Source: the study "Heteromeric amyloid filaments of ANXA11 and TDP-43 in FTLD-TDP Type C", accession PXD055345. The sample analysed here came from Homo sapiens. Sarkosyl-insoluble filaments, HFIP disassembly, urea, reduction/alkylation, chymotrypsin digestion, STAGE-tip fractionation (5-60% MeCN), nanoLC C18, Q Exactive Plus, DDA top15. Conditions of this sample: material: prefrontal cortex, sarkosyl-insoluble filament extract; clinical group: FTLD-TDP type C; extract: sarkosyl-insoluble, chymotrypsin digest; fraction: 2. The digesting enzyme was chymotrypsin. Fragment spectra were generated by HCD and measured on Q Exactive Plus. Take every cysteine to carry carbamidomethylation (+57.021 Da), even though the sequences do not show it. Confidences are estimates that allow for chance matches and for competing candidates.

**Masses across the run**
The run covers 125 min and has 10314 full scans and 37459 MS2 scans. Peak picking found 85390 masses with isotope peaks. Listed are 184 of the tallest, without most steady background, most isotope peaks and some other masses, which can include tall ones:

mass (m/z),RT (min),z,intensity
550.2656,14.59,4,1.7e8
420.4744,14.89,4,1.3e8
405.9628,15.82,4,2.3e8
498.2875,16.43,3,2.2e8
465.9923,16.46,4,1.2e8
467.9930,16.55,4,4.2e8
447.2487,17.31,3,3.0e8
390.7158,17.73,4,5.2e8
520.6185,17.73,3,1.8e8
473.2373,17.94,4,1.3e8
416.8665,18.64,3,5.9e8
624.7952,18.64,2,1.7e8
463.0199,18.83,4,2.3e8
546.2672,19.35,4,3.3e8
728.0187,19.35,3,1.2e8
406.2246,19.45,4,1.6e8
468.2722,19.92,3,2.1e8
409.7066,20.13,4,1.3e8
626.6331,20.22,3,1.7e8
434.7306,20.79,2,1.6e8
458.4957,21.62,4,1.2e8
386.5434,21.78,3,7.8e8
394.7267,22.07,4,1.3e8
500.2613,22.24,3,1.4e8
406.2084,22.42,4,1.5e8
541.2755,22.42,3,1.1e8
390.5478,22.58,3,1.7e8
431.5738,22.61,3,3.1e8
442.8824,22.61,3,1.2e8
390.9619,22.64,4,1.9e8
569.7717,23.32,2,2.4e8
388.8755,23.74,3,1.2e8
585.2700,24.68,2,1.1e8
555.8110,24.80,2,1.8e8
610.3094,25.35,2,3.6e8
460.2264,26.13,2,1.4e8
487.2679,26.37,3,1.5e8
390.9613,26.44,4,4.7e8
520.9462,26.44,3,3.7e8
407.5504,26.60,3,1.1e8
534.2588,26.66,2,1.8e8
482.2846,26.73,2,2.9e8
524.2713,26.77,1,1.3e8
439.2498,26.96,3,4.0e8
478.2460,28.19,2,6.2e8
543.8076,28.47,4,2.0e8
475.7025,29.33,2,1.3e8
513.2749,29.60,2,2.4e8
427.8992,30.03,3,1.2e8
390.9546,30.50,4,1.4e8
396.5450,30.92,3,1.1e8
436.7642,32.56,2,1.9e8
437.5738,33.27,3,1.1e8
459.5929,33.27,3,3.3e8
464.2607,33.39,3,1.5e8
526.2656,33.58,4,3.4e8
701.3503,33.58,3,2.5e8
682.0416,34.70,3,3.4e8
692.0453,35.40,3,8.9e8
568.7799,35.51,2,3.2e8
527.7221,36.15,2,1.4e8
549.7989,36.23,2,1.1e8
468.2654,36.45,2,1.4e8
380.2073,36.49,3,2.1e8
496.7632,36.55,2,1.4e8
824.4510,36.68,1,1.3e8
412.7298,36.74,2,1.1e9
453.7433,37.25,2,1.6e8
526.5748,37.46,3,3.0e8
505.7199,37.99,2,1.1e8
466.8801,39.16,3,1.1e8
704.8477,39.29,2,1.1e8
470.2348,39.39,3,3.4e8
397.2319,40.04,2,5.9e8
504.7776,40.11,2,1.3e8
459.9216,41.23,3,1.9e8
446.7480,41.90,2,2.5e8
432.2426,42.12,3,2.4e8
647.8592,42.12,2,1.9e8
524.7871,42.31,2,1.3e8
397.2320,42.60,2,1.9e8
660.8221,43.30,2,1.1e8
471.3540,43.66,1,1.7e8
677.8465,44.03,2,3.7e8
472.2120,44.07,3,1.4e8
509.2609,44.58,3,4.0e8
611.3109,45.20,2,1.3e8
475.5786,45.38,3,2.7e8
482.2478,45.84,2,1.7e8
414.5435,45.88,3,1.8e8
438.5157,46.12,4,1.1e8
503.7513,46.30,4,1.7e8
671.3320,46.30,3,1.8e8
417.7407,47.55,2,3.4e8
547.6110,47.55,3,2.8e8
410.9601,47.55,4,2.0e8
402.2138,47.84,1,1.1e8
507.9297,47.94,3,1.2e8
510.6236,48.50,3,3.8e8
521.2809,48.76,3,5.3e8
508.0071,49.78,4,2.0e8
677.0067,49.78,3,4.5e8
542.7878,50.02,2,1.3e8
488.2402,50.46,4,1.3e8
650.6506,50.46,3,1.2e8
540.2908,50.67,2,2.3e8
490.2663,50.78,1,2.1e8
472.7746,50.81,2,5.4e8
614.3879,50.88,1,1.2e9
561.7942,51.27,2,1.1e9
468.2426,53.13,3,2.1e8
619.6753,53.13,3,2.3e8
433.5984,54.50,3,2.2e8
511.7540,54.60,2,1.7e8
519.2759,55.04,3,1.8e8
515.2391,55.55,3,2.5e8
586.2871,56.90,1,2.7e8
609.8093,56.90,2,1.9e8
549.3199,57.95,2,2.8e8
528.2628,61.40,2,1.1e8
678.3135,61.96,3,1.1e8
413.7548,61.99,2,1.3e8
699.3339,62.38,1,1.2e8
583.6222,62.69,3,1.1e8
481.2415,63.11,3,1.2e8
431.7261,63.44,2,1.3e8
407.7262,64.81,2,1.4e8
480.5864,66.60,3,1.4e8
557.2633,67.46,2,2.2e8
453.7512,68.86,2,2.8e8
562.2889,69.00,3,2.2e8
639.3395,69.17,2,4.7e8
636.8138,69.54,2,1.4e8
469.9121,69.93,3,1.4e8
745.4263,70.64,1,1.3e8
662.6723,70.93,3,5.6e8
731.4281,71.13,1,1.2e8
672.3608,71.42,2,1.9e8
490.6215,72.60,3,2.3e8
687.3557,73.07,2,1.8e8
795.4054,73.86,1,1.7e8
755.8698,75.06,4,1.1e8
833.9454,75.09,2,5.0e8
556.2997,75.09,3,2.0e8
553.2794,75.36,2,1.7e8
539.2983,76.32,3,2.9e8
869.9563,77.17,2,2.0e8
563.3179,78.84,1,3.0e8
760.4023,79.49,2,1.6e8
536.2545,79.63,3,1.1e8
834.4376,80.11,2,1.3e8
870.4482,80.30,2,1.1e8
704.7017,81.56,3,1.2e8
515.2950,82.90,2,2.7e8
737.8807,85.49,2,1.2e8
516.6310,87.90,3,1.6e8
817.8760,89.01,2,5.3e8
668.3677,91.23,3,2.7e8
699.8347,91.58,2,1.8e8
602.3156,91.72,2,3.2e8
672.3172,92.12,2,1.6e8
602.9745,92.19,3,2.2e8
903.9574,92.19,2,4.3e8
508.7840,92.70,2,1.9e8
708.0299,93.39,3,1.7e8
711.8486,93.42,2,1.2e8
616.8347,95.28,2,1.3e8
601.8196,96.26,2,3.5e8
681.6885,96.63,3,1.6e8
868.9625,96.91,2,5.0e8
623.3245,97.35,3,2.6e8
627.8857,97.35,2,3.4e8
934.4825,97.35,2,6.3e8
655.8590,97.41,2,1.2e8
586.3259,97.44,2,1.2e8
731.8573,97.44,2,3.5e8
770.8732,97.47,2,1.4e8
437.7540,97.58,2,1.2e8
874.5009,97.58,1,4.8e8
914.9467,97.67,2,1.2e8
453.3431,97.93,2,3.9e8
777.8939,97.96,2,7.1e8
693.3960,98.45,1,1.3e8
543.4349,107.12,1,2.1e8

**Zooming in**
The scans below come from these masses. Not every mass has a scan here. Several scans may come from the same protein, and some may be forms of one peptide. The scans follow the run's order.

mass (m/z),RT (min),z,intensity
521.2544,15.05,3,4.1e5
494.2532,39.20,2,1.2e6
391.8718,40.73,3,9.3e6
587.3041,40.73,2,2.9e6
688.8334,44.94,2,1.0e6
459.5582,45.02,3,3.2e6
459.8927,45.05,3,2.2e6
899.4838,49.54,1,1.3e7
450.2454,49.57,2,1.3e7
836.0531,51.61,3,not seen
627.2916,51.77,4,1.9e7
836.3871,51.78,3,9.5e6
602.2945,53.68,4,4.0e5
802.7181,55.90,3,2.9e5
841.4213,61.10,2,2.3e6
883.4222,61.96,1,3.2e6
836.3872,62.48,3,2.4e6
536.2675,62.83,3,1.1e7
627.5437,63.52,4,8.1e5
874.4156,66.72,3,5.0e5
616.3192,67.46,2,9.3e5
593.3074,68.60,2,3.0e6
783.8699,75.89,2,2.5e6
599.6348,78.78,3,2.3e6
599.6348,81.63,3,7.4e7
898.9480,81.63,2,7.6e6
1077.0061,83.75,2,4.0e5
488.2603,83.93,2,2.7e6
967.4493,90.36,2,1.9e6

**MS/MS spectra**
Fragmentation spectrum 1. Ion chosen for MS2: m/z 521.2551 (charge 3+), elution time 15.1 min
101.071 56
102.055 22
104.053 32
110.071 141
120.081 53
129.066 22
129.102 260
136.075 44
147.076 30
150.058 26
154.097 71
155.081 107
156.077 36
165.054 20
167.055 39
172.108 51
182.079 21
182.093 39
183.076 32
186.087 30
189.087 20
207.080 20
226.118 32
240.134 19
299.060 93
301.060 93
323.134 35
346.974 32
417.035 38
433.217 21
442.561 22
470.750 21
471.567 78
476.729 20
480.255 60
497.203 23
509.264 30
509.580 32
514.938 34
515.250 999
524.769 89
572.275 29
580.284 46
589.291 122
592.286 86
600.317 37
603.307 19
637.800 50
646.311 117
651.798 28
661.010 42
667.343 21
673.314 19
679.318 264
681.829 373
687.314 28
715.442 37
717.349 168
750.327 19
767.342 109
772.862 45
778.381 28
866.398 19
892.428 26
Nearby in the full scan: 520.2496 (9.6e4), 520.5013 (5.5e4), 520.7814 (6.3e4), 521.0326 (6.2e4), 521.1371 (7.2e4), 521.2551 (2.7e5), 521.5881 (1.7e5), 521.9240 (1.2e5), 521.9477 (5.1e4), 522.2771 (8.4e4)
Marked peaks: 150.058 (y1); 207.080 (y2); 592.286 (y5); 679.318 (y6); 778.381 (y7); 892.428 (y8); 524.769 (y9++); 589.291 (y10++); 646.311 (y11++); 681.829 (y12++); 717.349 (y13++); 580.284 (y10-H2O++); 637.800 (y11-NH3++); 673.314 (y12-NH3++); 182.093 (b2-H2O); 183.076 (b2-NH3); 497.203 (b5-NH3); 767.342 (b7-NH3); 433.217 (b8-H2O++); 476.729 (b9-H2O++); 101.071 (a1); 172.108 (a2); 515.250 (p-H2O+++); 186.087 (internal AN); 189.087 (internal ST); 102.055 (imm E); 104.053 (imm M)
Leading candidate: QAANERNVSTRQGM (prob. 0.99)

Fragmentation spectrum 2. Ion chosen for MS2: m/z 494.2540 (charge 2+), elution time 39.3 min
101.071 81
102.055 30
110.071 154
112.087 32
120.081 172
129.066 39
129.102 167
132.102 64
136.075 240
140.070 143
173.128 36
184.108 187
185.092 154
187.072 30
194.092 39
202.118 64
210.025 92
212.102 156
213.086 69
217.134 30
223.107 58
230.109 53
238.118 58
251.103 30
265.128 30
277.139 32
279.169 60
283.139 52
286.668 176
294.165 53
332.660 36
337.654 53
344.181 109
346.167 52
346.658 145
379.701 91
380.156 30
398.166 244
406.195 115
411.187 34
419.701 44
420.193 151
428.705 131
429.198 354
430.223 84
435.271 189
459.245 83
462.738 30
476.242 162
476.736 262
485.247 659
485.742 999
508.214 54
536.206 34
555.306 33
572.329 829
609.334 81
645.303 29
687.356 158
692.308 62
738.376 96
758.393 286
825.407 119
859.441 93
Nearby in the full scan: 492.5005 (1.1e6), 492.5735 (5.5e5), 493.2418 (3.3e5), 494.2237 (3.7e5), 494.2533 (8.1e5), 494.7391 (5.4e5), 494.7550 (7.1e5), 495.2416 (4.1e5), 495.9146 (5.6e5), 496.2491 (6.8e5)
Marked peaks: 132.102 (y1); 279.169 (y2); 435.271 (y3); 572.329 (y4); 286.668 (y4++); 687.356 (y5); 344.181 (y5++); 758.393 (y6); 379.701 (y6++); 859.441 (y7); 430.223 (y7++); 428.705 (b7++); 555.306 (y4-NH3); 212.102 (b2-H2O); 213.086 (b2-NH3); 283.139 (b3-H2O); 398.166 (b4-H2O); 536.206 (b5-NH3); 692.308 (b6-NH3); 346.167 (b6-H2O++); 346.658 (b6-NH3++); 419.701 (b7-H2O++); 420.193 (b7-NH3++); 101.071 (a1); 202.118 (a2); 485.247 (p-H2O++); 485.742 (p-NH3++); 187.072 (internal AD); 294.165 (internal HR); 110.071 (imm H); 112.087 (imm R-NH3); 120.081 (imm F)
Leading candidate: QTADHRFL (prob. 0.99)

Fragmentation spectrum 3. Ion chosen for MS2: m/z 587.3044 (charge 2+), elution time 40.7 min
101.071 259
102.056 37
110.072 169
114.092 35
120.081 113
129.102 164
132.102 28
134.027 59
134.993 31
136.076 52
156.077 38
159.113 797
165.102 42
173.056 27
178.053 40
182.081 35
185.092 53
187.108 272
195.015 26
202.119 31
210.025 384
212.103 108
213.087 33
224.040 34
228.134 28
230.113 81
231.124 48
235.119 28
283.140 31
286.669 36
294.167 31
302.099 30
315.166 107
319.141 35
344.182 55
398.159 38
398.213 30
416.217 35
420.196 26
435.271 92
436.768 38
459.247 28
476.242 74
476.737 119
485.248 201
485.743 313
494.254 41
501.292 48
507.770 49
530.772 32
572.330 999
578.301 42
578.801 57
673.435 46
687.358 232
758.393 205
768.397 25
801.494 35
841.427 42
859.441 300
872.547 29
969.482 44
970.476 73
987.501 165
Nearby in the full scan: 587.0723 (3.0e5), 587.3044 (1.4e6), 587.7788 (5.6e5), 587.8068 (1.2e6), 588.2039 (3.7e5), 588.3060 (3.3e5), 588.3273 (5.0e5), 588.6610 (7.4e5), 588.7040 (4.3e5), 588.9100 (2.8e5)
Compared with scan 2, this peptide measures about 186.10 Da heavier. The peaks in common include that scan's y1, y3, y4, y5, y5++, y6 and y7.
Marked peaks: 132.102 (y1); 435.271 (y3); 572.330 (y4); 687.358 (y5); 344.182 (y5++); 758.393 (y6); 859.441 (y7); 987.501 (y8); 494.254 (y8++); 187.108 (b2); 315.166 (b3); 416.217 (b4); 114.092 (y1-H2O); 841.427 (y7-H2O); 969.482 (y8-H2O); 970.476 (y8-NH3); 485.248 (y8-H2O++); 485.743 (y8-NH3++); 159.113 (a2); 578.301 (p-H2O++); 202.119 (internal QT-CO); 212.103 (internal QT-H2O); 228.134 (internal VQ); 230.113 (internal QT); 294.167 (internal HR); 101.071 (imm Q); 110.072 (imm H); 120.081 (imm F); 578.801 (p-H2O++ isotope)
Leading candidate: SVQTADHRFL (prob. 0.99)

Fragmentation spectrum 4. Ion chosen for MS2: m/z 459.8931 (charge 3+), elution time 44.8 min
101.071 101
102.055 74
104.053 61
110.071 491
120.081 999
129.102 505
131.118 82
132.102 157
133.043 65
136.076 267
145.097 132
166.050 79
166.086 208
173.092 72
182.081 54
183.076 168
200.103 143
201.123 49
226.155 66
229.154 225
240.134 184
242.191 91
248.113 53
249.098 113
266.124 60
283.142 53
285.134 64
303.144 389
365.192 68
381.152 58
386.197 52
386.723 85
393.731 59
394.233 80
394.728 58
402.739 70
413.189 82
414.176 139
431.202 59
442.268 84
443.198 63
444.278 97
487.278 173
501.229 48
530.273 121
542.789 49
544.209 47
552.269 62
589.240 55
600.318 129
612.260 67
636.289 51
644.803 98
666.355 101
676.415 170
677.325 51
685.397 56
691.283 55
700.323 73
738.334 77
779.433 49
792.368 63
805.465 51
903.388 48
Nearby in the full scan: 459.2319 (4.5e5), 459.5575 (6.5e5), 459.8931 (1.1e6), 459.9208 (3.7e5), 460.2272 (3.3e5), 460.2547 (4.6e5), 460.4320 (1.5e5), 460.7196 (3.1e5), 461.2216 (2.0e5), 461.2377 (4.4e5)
Marked peaks: 166.086 (y1); 303.144 (y2); 431.202 (y3); 530.273 (y4); 792.368 (y6); 200.103 (b2); 700.323 (b6); 285.134 (y2-H2O); 413.189 (y3-H2O); 414.176 (y3-NH3); 644.803 (y10-NH3++); 183.076 (b2-NH3); 365.192 (internal VQH); 501.229 (internal EKQD); 101.071 (imm Q); 102.055 (imm E); 110.071 (imm H); 120.081 (imm F)
Leading candidate: AQEKQDFVQHF isolated at M+1 (prob. 0.99)

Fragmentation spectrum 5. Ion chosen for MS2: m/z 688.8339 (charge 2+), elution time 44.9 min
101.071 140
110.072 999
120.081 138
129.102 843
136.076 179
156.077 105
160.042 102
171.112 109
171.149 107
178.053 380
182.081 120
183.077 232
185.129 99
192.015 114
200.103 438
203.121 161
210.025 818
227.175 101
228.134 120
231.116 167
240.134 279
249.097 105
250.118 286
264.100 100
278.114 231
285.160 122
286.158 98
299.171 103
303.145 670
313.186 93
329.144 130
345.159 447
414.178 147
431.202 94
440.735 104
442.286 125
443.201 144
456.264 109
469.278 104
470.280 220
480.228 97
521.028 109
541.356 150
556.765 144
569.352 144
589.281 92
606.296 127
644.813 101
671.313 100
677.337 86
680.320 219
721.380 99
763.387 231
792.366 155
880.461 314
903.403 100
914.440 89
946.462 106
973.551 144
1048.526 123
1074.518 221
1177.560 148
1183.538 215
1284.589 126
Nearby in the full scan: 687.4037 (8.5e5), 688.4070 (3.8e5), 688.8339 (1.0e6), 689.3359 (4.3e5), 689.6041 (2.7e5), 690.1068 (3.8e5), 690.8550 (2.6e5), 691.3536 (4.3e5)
Marked peaks: 303.145 (y2); 431.202 (y3); 677.337 (y5); 792.366 (y6); 1048.526 (y8); 1177.560 (y9); 589.281 (y9++); 200.103 (b2); 329.144 (b3); 946.462 (b8); 1074.518 (b9); 606.296 (b10++); 414.178 (y3-NH3); 903.403 (y7-NH3); 183.077 (b2-NH3); 680.320 (p-NH3++); 101.071 (imm Q); 110.072 (imm H); 120.081 (imm F)
Leading candidate: AQEKQDFVQHF (prob. 0.99)

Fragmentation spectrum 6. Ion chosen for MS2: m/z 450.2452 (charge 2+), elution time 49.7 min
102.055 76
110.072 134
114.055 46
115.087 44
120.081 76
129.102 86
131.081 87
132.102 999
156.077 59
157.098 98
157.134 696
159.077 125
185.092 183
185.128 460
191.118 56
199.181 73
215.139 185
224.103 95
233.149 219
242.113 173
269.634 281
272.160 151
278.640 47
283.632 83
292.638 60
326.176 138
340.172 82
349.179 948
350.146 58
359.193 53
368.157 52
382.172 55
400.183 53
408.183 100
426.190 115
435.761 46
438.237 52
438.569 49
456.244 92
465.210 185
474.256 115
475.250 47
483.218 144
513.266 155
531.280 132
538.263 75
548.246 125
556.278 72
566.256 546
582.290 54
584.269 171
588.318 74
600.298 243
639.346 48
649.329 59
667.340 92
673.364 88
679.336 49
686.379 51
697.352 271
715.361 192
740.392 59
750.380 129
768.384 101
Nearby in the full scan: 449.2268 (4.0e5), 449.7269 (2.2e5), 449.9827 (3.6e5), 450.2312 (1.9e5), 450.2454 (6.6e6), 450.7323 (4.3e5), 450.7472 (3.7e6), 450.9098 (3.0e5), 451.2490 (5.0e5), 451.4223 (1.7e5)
Marked peaks: 132.102 (y1); 233.149 (y2); 474.256 (y5); 531.280 (y6); 715.361 (y8); 185.128 (b2); 667.340 (b8); 768.384 (b9); 215.139 (y2-H2O); 272.160 (y3-H2O); 359.193 (y4-H2O); 456.244 (y5-H2O); 513.266 (y6-H2O); 600.298 (y7-H2O); 697.352 (y8-H2O); 649.329 (b8-H2O); 750.380 (b9-H2O); 157.134 (a2); 639.346 (a8); 740.392 (a9); 131.081 (internal GT-CO); 157.098 (internal PS-CO); 159.077 (internal GT); 185.092 (internal PS); 224.103 (internal PSG-H2O); 242.113 (internal PSG); 483.218 (internal PSGPSG)
Leading candidate: LAPSGPSGTL (prob. 0.95)

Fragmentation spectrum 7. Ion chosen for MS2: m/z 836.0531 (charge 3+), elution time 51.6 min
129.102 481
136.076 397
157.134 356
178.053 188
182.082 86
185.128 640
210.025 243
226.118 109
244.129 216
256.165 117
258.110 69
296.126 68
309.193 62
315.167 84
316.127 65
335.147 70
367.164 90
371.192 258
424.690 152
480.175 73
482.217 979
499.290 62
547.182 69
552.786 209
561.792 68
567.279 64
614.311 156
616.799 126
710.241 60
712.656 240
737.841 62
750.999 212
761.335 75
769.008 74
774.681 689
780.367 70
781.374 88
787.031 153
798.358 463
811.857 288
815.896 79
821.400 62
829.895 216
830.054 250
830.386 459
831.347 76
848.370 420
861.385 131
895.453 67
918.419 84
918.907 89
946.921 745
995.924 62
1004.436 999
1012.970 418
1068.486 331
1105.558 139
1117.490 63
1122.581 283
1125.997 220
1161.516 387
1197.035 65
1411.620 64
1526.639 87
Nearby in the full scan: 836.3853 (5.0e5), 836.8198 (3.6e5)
Marked peaks: 482.217 (y3); 848.370 (y7); 424.690 (y7++); 616.799 (y10++); 761.335 (y12++); 811.857 (y13++); 861.385 (y14++); 918.419 (y15++); 946.921 (y16++); 1004.436 (y17++); 1068.486 (y18++); 1125.997 (y19++); 750.999 (y19+++); 1161.516 (y20++); 774.681 (y20+++); 1197.035 (y21++); 798.358 (y21+++); 185.128 (b2); 256.165 (b3); 371.192 (b4); 499.290 (b5); 614.311 (b6); 780.367 (b14++); 829.895 (b15++); 1012.970 (b19++); 831.347 (y7-NH3); 995.924 (y17-NH3++); 1117.490 (y19-NH3++); 157.134 (a2); 830.054 (p-H2O+++); 830.386 (p-NH3+++); 244.129 (internal DK); 258.110 (internal AAD); 315.167 (internal ADK); 367.164 (internal PGPD)
Leading candidate: LAADKDGNVTCEREVPGPDCRF (prob. 0.99)

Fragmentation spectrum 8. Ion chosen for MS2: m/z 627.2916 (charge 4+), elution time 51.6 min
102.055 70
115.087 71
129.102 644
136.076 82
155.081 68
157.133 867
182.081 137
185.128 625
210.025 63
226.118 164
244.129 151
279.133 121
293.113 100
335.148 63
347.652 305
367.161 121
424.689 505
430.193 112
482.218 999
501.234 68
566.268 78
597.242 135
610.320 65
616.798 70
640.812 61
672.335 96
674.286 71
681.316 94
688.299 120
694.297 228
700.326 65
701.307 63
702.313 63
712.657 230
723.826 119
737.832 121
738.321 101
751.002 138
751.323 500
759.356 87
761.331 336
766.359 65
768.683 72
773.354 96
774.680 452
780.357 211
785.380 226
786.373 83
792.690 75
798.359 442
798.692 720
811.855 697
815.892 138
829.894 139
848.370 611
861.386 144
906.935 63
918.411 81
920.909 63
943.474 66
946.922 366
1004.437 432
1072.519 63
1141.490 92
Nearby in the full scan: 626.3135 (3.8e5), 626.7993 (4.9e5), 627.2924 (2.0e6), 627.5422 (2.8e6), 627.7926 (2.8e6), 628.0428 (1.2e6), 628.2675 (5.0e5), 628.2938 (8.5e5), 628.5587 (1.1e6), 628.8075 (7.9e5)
The same neutral mass as scan 7, in a different charge state and at about the same time. The peaks in common include that scan's y13++, y14++, y15++, y16++, y17++, y19+++, y20+++ and y21+++.
Marked peaks: 482.218 (y3); 597.242 (y4); 694.297 (y5); 347.652 (y5++); 751.323 (y6); 848.370 (y7); 424.689 (y7++); 616.798 (y10++); 681.316 (y11++); 761.331 (y12++); 811.855 (y13++); 861.386 (y14++); 918.411 (y15++); 946.922 (y16++); 1004.437 (y17++); 712.657 (y18+++); 751.002 (y19+++); 774.680 (y20+++); 798.359 (y21+++); 185.128 (b2); 785.380 (b8); 780.357 (b14++); 829.894 (b15++); 906.935 (b17++); 367.161 (y6-H2O++); 157.133 (a2); 155.081 (internal PG); 244.129 (internal DK); 430.193 (internal ADKD); 102.055 (imm E); 798.692 (y21+++ isotope)
Leading candidate: LAADKDGNVTCEREVPGPDCRF (prob. 0.99)

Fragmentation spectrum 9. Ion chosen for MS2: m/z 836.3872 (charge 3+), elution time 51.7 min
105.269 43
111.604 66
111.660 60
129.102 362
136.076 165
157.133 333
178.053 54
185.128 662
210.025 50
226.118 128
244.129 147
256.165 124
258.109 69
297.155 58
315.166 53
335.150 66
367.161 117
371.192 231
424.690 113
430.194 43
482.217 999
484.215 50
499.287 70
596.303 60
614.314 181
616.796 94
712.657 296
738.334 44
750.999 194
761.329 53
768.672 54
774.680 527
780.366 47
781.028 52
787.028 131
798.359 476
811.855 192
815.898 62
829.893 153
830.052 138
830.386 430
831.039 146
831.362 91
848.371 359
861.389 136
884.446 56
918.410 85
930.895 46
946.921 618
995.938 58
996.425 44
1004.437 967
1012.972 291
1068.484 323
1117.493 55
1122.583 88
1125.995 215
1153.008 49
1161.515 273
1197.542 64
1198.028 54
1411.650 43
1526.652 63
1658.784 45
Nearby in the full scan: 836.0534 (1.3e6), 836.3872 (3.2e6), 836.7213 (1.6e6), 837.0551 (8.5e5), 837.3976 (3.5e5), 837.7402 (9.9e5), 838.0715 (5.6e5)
Marked peaks: 482.217 (y3); 848.371 (y7); 424.690 (y7++); 616.796 (y10++); 761.329 (y12++); 811.855 (y13++); 861.389 (y14++); 918.410 (y15++); 946.921 (y16++); 1004.437 (y17++); 1068.484 (y18++); 1125.995 (y19++); 750.999 (y19+++); 1161.515 (y20++); 774.680 (y20+++); 798.359 (y21+++); 185.128 (b2); 256.165 (b3); 371.192 (b4); 499.287 (b5); 614.314 (b6); 884.446 (b9); 780.366 (b14++); 1658.784 (b15); 829.893 (b15++); 1012.972 (b19++); 367.161 (y6-H2O++); 1153.008 (y20-NH3++); 596.303 (b6-H2O); 157.133 (a2); 830.052 (p-H2O+++); 244.129 (internal DK); 258.109 (internal AAD); 315.166 (internal ADK); 430.194 (internal ADKD); 830.386 (p-H2O+++ isotope)
Leading candidate: LAADKDGNVTCEREVPGPDCRF isolated at M+1 (prob. 0.99)

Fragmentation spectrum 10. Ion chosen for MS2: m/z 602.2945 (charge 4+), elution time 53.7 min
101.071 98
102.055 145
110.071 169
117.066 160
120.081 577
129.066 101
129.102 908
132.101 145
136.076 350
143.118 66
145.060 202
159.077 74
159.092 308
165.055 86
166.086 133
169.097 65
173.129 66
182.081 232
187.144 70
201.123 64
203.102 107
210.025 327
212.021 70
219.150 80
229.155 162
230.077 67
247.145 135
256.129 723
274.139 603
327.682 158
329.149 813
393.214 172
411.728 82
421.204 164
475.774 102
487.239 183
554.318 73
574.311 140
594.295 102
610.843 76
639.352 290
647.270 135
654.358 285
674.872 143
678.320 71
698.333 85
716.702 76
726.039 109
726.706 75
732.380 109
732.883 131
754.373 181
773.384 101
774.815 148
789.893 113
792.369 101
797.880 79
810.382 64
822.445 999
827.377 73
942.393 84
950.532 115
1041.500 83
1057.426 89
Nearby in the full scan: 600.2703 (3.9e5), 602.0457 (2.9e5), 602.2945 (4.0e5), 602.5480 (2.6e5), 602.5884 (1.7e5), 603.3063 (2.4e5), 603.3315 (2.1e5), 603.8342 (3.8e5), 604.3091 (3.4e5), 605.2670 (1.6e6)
Marked peaks: 132.101 (y1); 229.155 (y2); 654.358 (y6); 327.682 (y6++); 822.445 (y8); 411.728 (y8++); 950.532 (y9); 475.774 (y9++); 610.843 (y12++); 639.352 (y13++); 674.872 (y14++); 732.380 (y15++); 789.893 (y16++); 754.373 (y21+++); 773.384 (y22+++); 145.060 (b2); 487.239 (b4); 698.333 (b6); 827.377 (b7); 942.393 (b8); 1057.426 (b9); 792.369 (b15++); 117.066 (a2); 594.295 (internal PAPGRD); 102.055 (imm E); 159.092 (imm W); 732.883 (y15++ isotope)
Leading candidate: SGWRPNEDDAGNGVKPAPGRDPL isolated at M+1 (prob. 0.99)

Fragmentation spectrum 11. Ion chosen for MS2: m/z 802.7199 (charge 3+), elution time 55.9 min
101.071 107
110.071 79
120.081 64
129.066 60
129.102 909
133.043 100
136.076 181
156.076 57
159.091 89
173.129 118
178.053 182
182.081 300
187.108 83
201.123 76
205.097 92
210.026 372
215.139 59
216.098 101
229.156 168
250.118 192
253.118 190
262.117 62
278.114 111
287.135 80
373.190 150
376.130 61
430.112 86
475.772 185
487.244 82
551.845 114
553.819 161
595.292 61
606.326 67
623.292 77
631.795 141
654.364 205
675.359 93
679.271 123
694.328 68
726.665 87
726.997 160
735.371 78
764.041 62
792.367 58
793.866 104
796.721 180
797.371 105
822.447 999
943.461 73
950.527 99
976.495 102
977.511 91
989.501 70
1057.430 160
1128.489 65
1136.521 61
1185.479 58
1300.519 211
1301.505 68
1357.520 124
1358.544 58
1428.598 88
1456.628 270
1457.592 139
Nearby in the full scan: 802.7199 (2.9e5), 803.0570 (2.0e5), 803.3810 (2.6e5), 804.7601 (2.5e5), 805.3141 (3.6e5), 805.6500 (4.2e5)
Marked peaks: 229.156 (y2); 654.364 (y6); 822.447 (y8); 950.527 (y9); 475.772 (y9++); 553.819 (y11++); 675.359 (y14++); 487.244 (b4); 1057.430 (b9); 1128.489 (b10); 1185.479 (b11); 1300.519 (b12); 1357.520 (b13); 679.271 (b13++); 1456.628 (b14); 796.721 (p-H2O+++); 159.091 (imm W)
Leading candidate: SGWRPNEDDAGN(deam)GVKPAPGRDPL (prob. 0.90)

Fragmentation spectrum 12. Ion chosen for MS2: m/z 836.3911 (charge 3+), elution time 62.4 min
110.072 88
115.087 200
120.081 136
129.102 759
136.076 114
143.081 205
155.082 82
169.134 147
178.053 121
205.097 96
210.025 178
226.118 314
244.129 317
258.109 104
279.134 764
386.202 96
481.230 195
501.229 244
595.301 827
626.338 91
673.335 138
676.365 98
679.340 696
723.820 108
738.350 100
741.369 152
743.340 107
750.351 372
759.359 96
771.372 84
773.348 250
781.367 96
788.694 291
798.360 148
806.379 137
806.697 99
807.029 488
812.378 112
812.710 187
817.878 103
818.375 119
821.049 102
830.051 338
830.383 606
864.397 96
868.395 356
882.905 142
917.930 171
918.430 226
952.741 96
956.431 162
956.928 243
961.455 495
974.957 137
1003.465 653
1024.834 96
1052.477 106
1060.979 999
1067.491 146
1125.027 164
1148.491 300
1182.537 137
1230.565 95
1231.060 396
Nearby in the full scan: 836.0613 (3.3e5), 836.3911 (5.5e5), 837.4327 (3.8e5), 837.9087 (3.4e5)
Marked peaks: 595.301 (y4); 864.397 (y7); 961.455 (y8); 481.230 (y8++); 673.335 (y11++); 817.878 (y13++); 868.395 (y14++); 917.930 (y15++); 974.957 (y16++); 1003.465 (y17++); 1060.979 (y18++); 1125.027 (y19++); 750.351 (y19+++); 1182.537 (y20++); 788.694 (y20+++); 812.378 (y21+++); 143.081 (b2); 258.109 (b3); 386.202 (b4); 501.229 (b5); 771.372 (b8); 723.820 (b13++); 773.348 (b14++); 956.431 (b18++); 1052.477 (y18-NH3++); 115.087 (a2); 830.051 (p-H2O+++); 830.383 (p-NH3+++); 155.082 (internal PG); 244.129 (internal DK); 120.081 (imm F); 812.710 (y21+++ isotope); 818.375 (y13++ isotope); 918.430 (y15++ isotope); 956.928 (b18++ isotope)
Leading candidate: AADKDGNVTCEREVPGPDCRFL isolated at M+1 (prob. 0.99)

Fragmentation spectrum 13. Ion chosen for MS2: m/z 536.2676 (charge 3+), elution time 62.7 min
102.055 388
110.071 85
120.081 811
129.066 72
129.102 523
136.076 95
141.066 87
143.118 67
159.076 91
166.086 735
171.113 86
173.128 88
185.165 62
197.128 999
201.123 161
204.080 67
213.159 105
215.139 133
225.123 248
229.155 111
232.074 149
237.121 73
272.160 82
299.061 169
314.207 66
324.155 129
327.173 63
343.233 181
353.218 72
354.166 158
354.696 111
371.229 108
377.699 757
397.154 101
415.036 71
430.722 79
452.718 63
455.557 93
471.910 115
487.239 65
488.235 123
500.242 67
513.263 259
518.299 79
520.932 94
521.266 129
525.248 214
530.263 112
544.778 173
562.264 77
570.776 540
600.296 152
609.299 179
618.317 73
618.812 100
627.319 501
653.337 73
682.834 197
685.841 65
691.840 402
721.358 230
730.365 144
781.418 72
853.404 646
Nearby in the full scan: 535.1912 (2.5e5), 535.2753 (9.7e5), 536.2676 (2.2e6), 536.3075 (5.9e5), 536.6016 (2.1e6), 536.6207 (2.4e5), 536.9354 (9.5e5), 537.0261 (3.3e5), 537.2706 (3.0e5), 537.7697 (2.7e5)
Marked peaks: 166.086 (y1); 237.121 (y2); 397.154 (y3); 525.248 (y4); 653.337 (y5); 327.173 (y5++); 377.699 (y6++); 513.263 (y8++); 570.776 (y9++); 627.319 (y10++); 691.840 (y11++); 225.123 (b2); 354.166 (b3); 853.404 (b7); 685.841 (b11++); 721.358 (b12++); 562.264 (y9-NH3++); 618.317 (y10-H2O++); 682.834 (y11-H2O++); 197.128 (a2); 530.263 (p-H2O+++); 204.080 (internal CA-CO); 232.074 (internal CA); 102.055 (imm E); 120.081 (imm F); 618.812 (y10-H2O++ isotope)
Leading candidate: (pyro)-QLEIDRDTKKCAF (prob. 0.99)

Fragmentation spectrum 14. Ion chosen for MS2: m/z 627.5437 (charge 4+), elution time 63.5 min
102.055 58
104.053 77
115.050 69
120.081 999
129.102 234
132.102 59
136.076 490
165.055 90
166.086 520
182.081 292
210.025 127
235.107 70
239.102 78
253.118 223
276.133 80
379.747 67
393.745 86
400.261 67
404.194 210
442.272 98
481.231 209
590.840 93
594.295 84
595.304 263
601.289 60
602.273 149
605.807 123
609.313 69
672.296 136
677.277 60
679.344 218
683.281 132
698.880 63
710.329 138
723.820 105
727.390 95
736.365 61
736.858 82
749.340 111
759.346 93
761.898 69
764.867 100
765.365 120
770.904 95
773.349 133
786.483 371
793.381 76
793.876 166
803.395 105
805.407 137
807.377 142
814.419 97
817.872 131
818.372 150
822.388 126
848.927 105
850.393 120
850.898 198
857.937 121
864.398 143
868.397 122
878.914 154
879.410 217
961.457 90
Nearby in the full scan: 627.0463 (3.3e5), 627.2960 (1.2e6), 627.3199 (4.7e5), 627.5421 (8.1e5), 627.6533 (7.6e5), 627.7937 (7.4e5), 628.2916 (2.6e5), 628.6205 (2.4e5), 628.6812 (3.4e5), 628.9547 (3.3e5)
Marked peaks: 132.102 (y1); 595.304 (y4); 710.329 (y5); 807.377 (y6); 404.194 (y6++); 864.398 (y7); 961.457 (y8); 481.231 (y8++); 817.872 (y13++); 868.397 (y14++); 672.296 (b7); 723.820 (b13++); 773.349 (b14++); 850.393 (b16++); 102.055 (imm E); 120.081 (imm F); 818.372 (y13++ isotope); 850.898 (b16++ isotope)
Leading candidate: AADKDGNVTCEREVPGPDCRFL isolated at M+1 (prob. 0.90)

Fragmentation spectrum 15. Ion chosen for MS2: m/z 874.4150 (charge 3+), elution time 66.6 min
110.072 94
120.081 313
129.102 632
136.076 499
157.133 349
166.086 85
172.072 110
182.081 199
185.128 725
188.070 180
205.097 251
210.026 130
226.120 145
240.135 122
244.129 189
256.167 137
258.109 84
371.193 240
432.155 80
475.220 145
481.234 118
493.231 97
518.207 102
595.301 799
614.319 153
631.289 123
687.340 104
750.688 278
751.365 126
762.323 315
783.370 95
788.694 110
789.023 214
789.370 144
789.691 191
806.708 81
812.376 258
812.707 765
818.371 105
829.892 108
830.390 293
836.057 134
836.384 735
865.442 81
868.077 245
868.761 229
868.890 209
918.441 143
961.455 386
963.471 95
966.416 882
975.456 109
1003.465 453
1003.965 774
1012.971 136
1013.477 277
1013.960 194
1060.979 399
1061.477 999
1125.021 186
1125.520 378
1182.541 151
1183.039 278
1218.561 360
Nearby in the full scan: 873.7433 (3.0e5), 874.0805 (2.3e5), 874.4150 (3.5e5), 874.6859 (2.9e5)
Marked peaks: 595.301 (y4); 961.455 (y8); 481.234 (y8++); 1003.465 (y17++); 1060.979 (y18++); 1125.021 (y19++); 1182.541 (y20++); 788.694 (y20+++); 812.376 (y21+++); 836.057 (y22+++); 185.128 (b2); 256.167 (b3); 371.193 (b4); 614.319 (b6); 829.892 (b15++); 1012.971 (b19++); 789.370 (y6-H2O); 1003.965 (b19-H2O++); 157.133 (a2); 868.077 (p-NH3+++); 258.109 (internal AAD); 120.081 (imm F); 789.023 (y20+++ isotope); 812.707 (y21+++ isotope); 830.390 (b15++ isotope); 836.384 (y22+++ isotope); 1013.477 (b19++ isotope); 1061.477 (y18++ isotope); 1125.520 (y19++ isotope); 1183.039 (y20++ isotope)
Leading candidate: LAADKDGNVTCEREVPGPDCRFL isolated at M+2 (prob. 0.90)

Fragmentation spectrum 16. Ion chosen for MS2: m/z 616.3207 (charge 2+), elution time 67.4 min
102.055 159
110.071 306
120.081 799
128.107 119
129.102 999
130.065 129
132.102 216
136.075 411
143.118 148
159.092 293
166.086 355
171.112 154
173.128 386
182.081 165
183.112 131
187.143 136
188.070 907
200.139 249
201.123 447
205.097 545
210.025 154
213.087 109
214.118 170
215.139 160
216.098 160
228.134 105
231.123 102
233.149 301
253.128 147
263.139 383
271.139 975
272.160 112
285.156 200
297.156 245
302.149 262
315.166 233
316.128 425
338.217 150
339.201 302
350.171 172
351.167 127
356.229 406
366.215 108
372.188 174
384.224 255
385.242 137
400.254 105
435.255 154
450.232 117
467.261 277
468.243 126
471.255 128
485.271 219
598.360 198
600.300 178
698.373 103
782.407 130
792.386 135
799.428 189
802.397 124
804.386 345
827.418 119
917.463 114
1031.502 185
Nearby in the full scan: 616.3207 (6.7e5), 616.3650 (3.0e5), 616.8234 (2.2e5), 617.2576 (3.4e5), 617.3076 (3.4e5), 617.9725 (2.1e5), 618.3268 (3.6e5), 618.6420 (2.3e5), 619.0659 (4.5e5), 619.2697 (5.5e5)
Marked peaks: 205.097 (y1); 804.386 (y7); 917.463 (y8); 201.123 (b2); 315.166 (b3); 485.271 (b5); 600.300 (b6); 799.428 (b8); 316.128 (y2-H2O); 450.232 (y8-H2O++); 183.112 (b2-H2O); 297.156 (b3-H2O); 467.261 (b5-H2O); 468.243 (b5-NH3); 782.407 (b8-NH3); 173.128 (a2); 285.156 (internal NLG); 372.188 (internal GDKA); 102.055 (imm E); 159.092 (imm W)
Leading candidate: VTNLGDKAVEW (prob. 0.99)

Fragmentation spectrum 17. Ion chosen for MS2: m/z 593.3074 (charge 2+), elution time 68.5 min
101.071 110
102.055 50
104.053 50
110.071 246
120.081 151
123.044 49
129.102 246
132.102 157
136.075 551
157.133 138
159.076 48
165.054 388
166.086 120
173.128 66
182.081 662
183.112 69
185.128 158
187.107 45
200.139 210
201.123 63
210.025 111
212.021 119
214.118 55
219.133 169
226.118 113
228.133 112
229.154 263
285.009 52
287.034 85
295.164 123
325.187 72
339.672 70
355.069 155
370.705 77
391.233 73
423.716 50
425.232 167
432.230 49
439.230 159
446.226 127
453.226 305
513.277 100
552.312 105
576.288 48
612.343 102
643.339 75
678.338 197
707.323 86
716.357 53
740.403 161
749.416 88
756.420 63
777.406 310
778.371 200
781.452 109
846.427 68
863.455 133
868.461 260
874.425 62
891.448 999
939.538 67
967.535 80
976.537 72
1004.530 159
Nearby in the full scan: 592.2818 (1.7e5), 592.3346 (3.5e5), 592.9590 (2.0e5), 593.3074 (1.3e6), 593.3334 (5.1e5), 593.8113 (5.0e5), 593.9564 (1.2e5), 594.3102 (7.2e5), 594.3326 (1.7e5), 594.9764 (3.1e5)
Marked peaks: 182.081 (y1); 295.164 (y2); 185.128 (b2); 453.226 (b4); 678.338 (b6); 339.672 (b6++); 777.406 (b7); 891.448 (b8); 446.226 (b8++); 1004.530 (b9); 716.357 (y6-NH3); 874.425 (b8-NH3); 157.133 (a2); 425.232 (a4); 863.455 (a8); 976.537 (a9); 200.139 (internal QV-CO); 214.118 (internal VN); 226.118 (internal PQ); 228.133 (internal QV); 325.187 (internal PQV); 439.230 (internal PQVN); 552.312 (internal PQVNI); 101.071 (imm Q); 104.053 (imm M); 110.071 (imm H); 136.075 (imm Y)
Leading candidate: IAMHPQVNIY (prob. 0.99)

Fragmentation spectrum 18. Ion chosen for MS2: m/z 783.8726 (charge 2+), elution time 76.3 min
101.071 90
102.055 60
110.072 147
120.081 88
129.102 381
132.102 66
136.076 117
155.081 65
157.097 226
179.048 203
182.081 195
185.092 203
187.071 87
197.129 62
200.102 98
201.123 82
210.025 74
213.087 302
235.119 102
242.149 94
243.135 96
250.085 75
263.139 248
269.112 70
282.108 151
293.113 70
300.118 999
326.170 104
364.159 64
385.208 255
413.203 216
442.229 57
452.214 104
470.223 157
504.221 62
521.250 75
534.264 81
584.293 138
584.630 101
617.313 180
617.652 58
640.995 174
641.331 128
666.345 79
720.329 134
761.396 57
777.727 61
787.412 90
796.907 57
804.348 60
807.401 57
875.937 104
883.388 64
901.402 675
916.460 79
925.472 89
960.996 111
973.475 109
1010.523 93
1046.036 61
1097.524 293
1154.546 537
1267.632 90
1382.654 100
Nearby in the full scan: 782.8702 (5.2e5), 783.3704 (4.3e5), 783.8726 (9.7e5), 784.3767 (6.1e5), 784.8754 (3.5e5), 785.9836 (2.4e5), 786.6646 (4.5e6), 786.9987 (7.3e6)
Marked peaks: 182.081 (y1); 804.348 (y7); 901.402 (y8); 1097.524 (y10); 1154.546 (y11); 1267.632 (y12); 1382.654 (y13); 185.092 (b2); 300.118 (b3); 413.203 (b4); 470.223 (b5); 666.345 (b7); 293.113 (y2-H2O); 883.388 (y8-H2O); 282.108 (b3-H2O); 452.214 (b5-H2O); 157.097 (a2); 385.208 (a4); 442.229 (a5); 155.081 (internal GP); 187.071 (internal EG); 197.129 (internal PV); 213.087 (internal PD); 235.119 (internal PH); 326.170 (internal PDL); 364.159 (internal PHE); 534.264 (internal PHEGL); 102.055 (imm E); 110.072 (imm H); 136.076 (imm Y)
Leading candidate: SPDLGPVPHEGLGEY (prob. 0.99)

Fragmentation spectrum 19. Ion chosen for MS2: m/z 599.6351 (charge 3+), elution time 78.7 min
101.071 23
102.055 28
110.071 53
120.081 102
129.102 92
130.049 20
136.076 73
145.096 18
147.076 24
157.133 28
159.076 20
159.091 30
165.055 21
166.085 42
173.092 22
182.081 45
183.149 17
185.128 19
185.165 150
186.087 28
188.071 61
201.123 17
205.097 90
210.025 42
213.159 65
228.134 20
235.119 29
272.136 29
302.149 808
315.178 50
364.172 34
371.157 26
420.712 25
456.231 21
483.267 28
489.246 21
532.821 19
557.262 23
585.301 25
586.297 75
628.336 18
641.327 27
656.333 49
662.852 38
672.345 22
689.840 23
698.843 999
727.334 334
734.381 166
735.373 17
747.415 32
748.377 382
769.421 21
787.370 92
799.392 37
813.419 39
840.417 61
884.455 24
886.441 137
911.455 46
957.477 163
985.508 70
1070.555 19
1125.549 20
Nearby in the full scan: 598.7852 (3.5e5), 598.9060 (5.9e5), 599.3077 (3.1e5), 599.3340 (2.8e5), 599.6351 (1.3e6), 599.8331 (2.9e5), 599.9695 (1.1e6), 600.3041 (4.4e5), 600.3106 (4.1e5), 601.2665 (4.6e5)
Marked peaks: 205.097 (y1); 302.149 (y2); 672.345 (y5); 787.370 (y6); 886.441 (y7); 957.477 (y8); 1070.555 (y9); 159.076 (b2); 315.178 (b3); 483.267 (b5); 727.334 (b7); 364.172 (b7++); 840.417 (b8); 420.712 (b8++); 911.455 (b9); 456.231 (b9++); 1125.549 (b11); 641.327 (b12++); 698.843 (b13++); 748.377 (b14++); 689.840 (b13-H2O++); 157.133 (internal IA-CO); 185.128 (internal IA); 272.136 (internal DR); 102.055 (imm E); 159.091 (imm W)
Leading candidate: SARPADEIAVDRDVPW (prob. 0.99)

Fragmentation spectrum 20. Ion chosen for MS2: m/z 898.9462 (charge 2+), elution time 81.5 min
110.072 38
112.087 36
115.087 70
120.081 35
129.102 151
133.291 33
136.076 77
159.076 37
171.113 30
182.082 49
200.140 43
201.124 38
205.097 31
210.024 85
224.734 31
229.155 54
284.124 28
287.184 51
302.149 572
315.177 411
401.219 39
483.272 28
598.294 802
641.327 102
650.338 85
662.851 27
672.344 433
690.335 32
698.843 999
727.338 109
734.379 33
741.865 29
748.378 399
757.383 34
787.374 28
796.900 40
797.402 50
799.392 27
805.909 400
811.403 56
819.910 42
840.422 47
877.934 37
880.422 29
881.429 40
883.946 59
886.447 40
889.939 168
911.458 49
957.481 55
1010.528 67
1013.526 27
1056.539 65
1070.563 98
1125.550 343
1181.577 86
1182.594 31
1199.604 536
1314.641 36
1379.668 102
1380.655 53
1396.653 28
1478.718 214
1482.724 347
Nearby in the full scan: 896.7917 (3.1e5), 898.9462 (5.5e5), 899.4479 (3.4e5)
The same neutral mass as scan 19, in a different charge state, but 3 min later. Shared peaks include that scan's b14++, y1, y2, y5, y6, y7, y8 and y9.
Marked peaks: 205.097 (y1); 302.149 (y2); 401.219 (y3); 672.344 (y5); 787.374 (y6); 886.447 (y7); 957.481 (y8); 1070.563 (y9); 1199.604 (y10); 1314.641 (y11); 1482.724 (y13); 741.865 (y13++); 819.910 (y14++); 159.076 (b2); 315.177 (b3); 483.272 (b5); 598.294 (b6); 727.338 (b7); 840.422 (b8); 911.458 (b9); 1010.528 (b10); 1125.550 (b11); 641.327 (b12++); 698.843 (b13++); 748.378 (b14++); 796.900 (b15++); 1182.594 (y10-NH3); 811.403 (y14-NH3++); 1379.668 (b13-NH3); 690.335 (b13-NH3++); 1478.718 (b14-NH3); 287.184 (a3); 889.939 (p-H2O++); 171.113 (internal AV); 284.124 (internal PAD); 112.087 (imm R-NH3); 797.402 (b15++ isotope)
Leading candidate: SARPADEIAVDRDVPW (prob. 0.99)

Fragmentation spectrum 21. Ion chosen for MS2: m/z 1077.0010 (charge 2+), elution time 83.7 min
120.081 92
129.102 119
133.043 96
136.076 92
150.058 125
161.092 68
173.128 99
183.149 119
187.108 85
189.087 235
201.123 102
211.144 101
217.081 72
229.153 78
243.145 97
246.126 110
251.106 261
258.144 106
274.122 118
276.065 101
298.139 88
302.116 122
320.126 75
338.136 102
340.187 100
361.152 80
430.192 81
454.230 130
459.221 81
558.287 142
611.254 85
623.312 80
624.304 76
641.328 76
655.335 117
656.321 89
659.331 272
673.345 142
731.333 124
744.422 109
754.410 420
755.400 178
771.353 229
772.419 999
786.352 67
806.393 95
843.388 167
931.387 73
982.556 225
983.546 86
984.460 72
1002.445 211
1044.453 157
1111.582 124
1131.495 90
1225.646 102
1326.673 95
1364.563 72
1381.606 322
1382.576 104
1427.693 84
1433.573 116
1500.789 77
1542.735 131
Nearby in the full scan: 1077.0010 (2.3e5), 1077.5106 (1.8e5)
Marked peaks: 150.058 (y1); 251.106 (y2); 338.136 (y3); 611.254 (y5); 1381.606 (y12); 187.108 (b2); 430.192 (b4); 558.287 (b5); 659.331 (b6); 772.419 (b7); 982.556 (b9); 1111.582 (b10); 1225.646 (b11); 1326.673 (b12); 1542.735 (b14); 320.126 (y3-H2O); 1364.563 (y12-NH3); 298.139 (b3-H2O); 641.328 (b6-H2O); 754.410 (b7-H2O); 755.400 (b7-NH3); 655.335 (b12-NH3++); 843.388 (b15-NH3++); 744.422 (a7); 161.092 (internal ST-CO); 173.128 (internal LS-CO); 183.149 (internal LP-CO); 189.087 (internal ST); 201.123 (internal LS); 211.144 (internal LP); 217.081 (internal SE); 243.145 (internal NK); 246.126 (internal CL-CO); 274.122 (internal CL); 276.065 (internal DC); 340.187 (internal PIE); 361.152 (internal CLS); 454.230 (internal PIEN); 459.221 (internal SENK); 656.321 (internal PIENTT); 133.043 (imm C(cam))
Leading candidate: VSENKTLPIENTTDCLSTM (prob. 0.90)

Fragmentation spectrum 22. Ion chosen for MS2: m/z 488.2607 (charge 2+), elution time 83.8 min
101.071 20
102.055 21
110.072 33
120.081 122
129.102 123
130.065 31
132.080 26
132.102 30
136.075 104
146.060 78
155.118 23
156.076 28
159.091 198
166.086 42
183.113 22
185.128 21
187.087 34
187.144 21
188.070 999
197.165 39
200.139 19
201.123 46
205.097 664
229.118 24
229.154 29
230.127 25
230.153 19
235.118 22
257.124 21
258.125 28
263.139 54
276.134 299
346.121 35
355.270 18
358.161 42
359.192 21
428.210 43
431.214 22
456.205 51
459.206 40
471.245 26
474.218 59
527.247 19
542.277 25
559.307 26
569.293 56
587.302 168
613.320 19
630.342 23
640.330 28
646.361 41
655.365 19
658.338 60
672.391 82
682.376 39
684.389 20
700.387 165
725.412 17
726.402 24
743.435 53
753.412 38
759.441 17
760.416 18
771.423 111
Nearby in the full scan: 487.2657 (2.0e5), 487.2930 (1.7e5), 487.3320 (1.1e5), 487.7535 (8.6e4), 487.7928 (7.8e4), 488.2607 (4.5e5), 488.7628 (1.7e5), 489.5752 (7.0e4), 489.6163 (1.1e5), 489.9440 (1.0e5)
Marked peaks: 205.097 (y1); 276.134 (y2); 230.153 (b2); 359.192 (b3); 474.218 (b4); 587.302 (b5); 700.387 (b6); 771.423 (b7); 187.087 (y1-H2O); 258.125 (y2-H2O); 456.205 (b4-H2O); 569.293 (b5-H2O); 682.376 (b6-H2O); 753.412 (b7-H2O); 559.307 (a5); 672.391 (a6); 185.128 (internal IA); 201.123 (internal DL-CO); 229.118 (internal DL); 346.121 (internal TED); 358.161 (internal EDL); 459.206 (internal TEDL); 471.245 (internal EDLI); 102.055 (imm E); 159.091 (imm W)
Leading candidate: KTEDLIAW (prob. 0.99)

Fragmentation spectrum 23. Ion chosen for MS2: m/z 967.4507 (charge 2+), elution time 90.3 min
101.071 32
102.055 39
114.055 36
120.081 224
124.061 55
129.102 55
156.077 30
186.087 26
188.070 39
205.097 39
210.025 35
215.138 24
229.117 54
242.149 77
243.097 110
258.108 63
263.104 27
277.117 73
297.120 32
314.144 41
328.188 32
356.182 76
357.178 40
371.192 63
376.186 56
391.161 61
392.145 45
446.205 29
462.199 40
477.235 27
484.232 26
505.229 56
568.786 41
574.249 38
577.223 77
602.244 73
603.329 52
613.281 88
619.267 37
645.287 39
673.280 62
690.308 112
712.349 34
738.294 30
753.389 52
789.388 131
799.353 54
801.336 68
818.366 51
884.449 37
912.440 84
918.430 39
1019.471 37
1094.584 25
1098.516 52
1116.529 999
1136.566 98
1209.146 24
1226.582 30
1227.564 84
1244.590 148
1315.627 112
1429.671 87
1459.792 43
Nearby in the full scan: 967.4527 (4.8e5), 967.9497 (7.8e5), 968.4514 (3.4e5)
Marked peaks: 205.097 (y1); 603.329 (y4); 789.388 (y6); 918.430 (y7); 1019.471 (y8); 1116.529 (y9); 1244.590 (y10); 1315.627 (y11); 1429.671 (y12); 229.117 (b2); 376.186 (b3); 505.229 (b4); 619.267 (b5); 690.308 (b6); 818.366 (b7); 1098.516 (y9-H2O); 1226.582 (y10-H2O); 1227.564 (y10-NH3); 602.244 (b5-NH3); 673.280 (b6-NH3); 801.336 (b7-NH3); 477.235 (a4); 186.087 (internal NA); 263.104 (internal DF); 277.117 (internal FE); 314.144 (internal NAQ); 391.161 (internal FEN); 392.145 (internal DFE); 462.199 (internal FENA); 101.071 (imm Q); 102.055 (imm E); 120.081 (imm F)
Leading candidate: LDFENAQPTEGEREIW (prob. 0.99)

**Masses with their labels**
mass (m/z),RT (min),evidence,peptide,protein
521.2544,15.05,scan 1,QAANERNVSTRQGM,FSCN1
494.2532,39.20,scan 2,QTADHRFL,FSCN1
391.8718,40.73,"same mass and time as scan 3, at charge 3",SVQTADHRFL,FSCN1
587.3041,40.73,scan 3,SVQTADHRFL,FSCN1
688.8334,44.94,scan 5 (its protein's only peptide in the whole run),AQEKQDFVQHF,FDPS (rests on one peptide)
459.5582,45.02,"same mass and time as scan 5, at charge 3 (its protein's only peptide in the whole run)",AQEKQDFVQHF,FDPS (rests on one peptide)
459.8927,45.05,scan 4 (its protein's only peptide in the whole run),AQEKQDFVQHF isolated at M+1,FDPS (rests on one peptide)
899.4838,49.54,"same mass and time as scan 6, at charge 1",LAPSGPSGTL,FSCN1
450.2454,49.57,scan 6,LAPSGPSGTL,FSCN1
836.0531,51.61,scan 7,LAADKDGNVTCEREVPGPDCRF,FSCN1
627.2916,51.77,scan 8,LAADKDGNVTCEREVPGPDCRF,FSCN1
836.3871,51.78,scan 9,LAADKDGNVTCEREVPGPDCRF isolated at M+1,FSCN1
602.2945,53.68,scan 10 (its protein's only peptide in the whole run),SGWRPNEDDAGNGVKPAPGRDPL isolated at M+1,MAPK8IP3 (rests on one peptide)
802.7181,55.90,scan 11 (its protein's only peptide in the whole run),SGWRPNEDDAGN(deam)GVKPAPGRDPL,MAPK8IP3 (rests on one peptide)
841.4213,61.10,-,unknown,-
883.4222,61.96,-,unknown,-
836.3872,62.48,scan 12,AADKDGNVTCEREVPGPDCRFL isolated at M+1,FSCN1
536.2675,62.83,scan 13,(pyro)-QLEIDRDTKKCAF,FSCN1
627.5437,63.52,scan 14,AADKDGNVTCEREVPGPDCRFL isolated at M+1,FSCN1
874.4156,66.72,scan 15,LAADKDGNVTCEREVPGPDCRFL isolated at M+2,FSCN1
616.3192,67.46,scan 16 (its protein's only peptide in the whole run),VTNLGDKAVEW,URB1 (rests on one peptide)
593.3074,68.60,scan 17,IAMHPQVNIY,FSCN1
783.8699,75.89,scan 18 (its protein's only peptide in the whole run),SPDLGPVPHEGLGEY,CAMSAP3 (rests on one peptide)
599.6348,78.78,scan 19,SARPADEIAVDRDVPW,FSCN1
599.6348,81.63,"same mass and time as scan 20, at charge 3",SARPADEIAVDRDVPW,FSCN1
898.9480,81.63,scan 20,SARPADEIAVDRDVPW,FSCN1
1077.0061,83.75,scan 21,VSENKTLPIENTTDCLSTM,CYRIA
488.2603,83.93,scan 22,KTEDLIAW,FAHD2B (or a close relative)
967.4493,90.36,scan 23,LDFENAQPTEGEREIW,CYRIA

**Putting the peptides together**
- Scans 1, 2, 3, 6, 7, 8, 9, 12, 13, 14, 15, 17, 19 and 20: 10 peptides of Fascin (FSCN1, Q16658). These scans cover residues 70-92, 136-145, 156-171, 187-196, 231-240, 266-279 and 295-307 of its 493 residues.
- Scans 21 and 23: 2 peptides of CYFIP-related Rac1 interactor A (CYRIA, Q9H0Q0). These scans cover residues 20-35 and 208-226 of its 323 residues.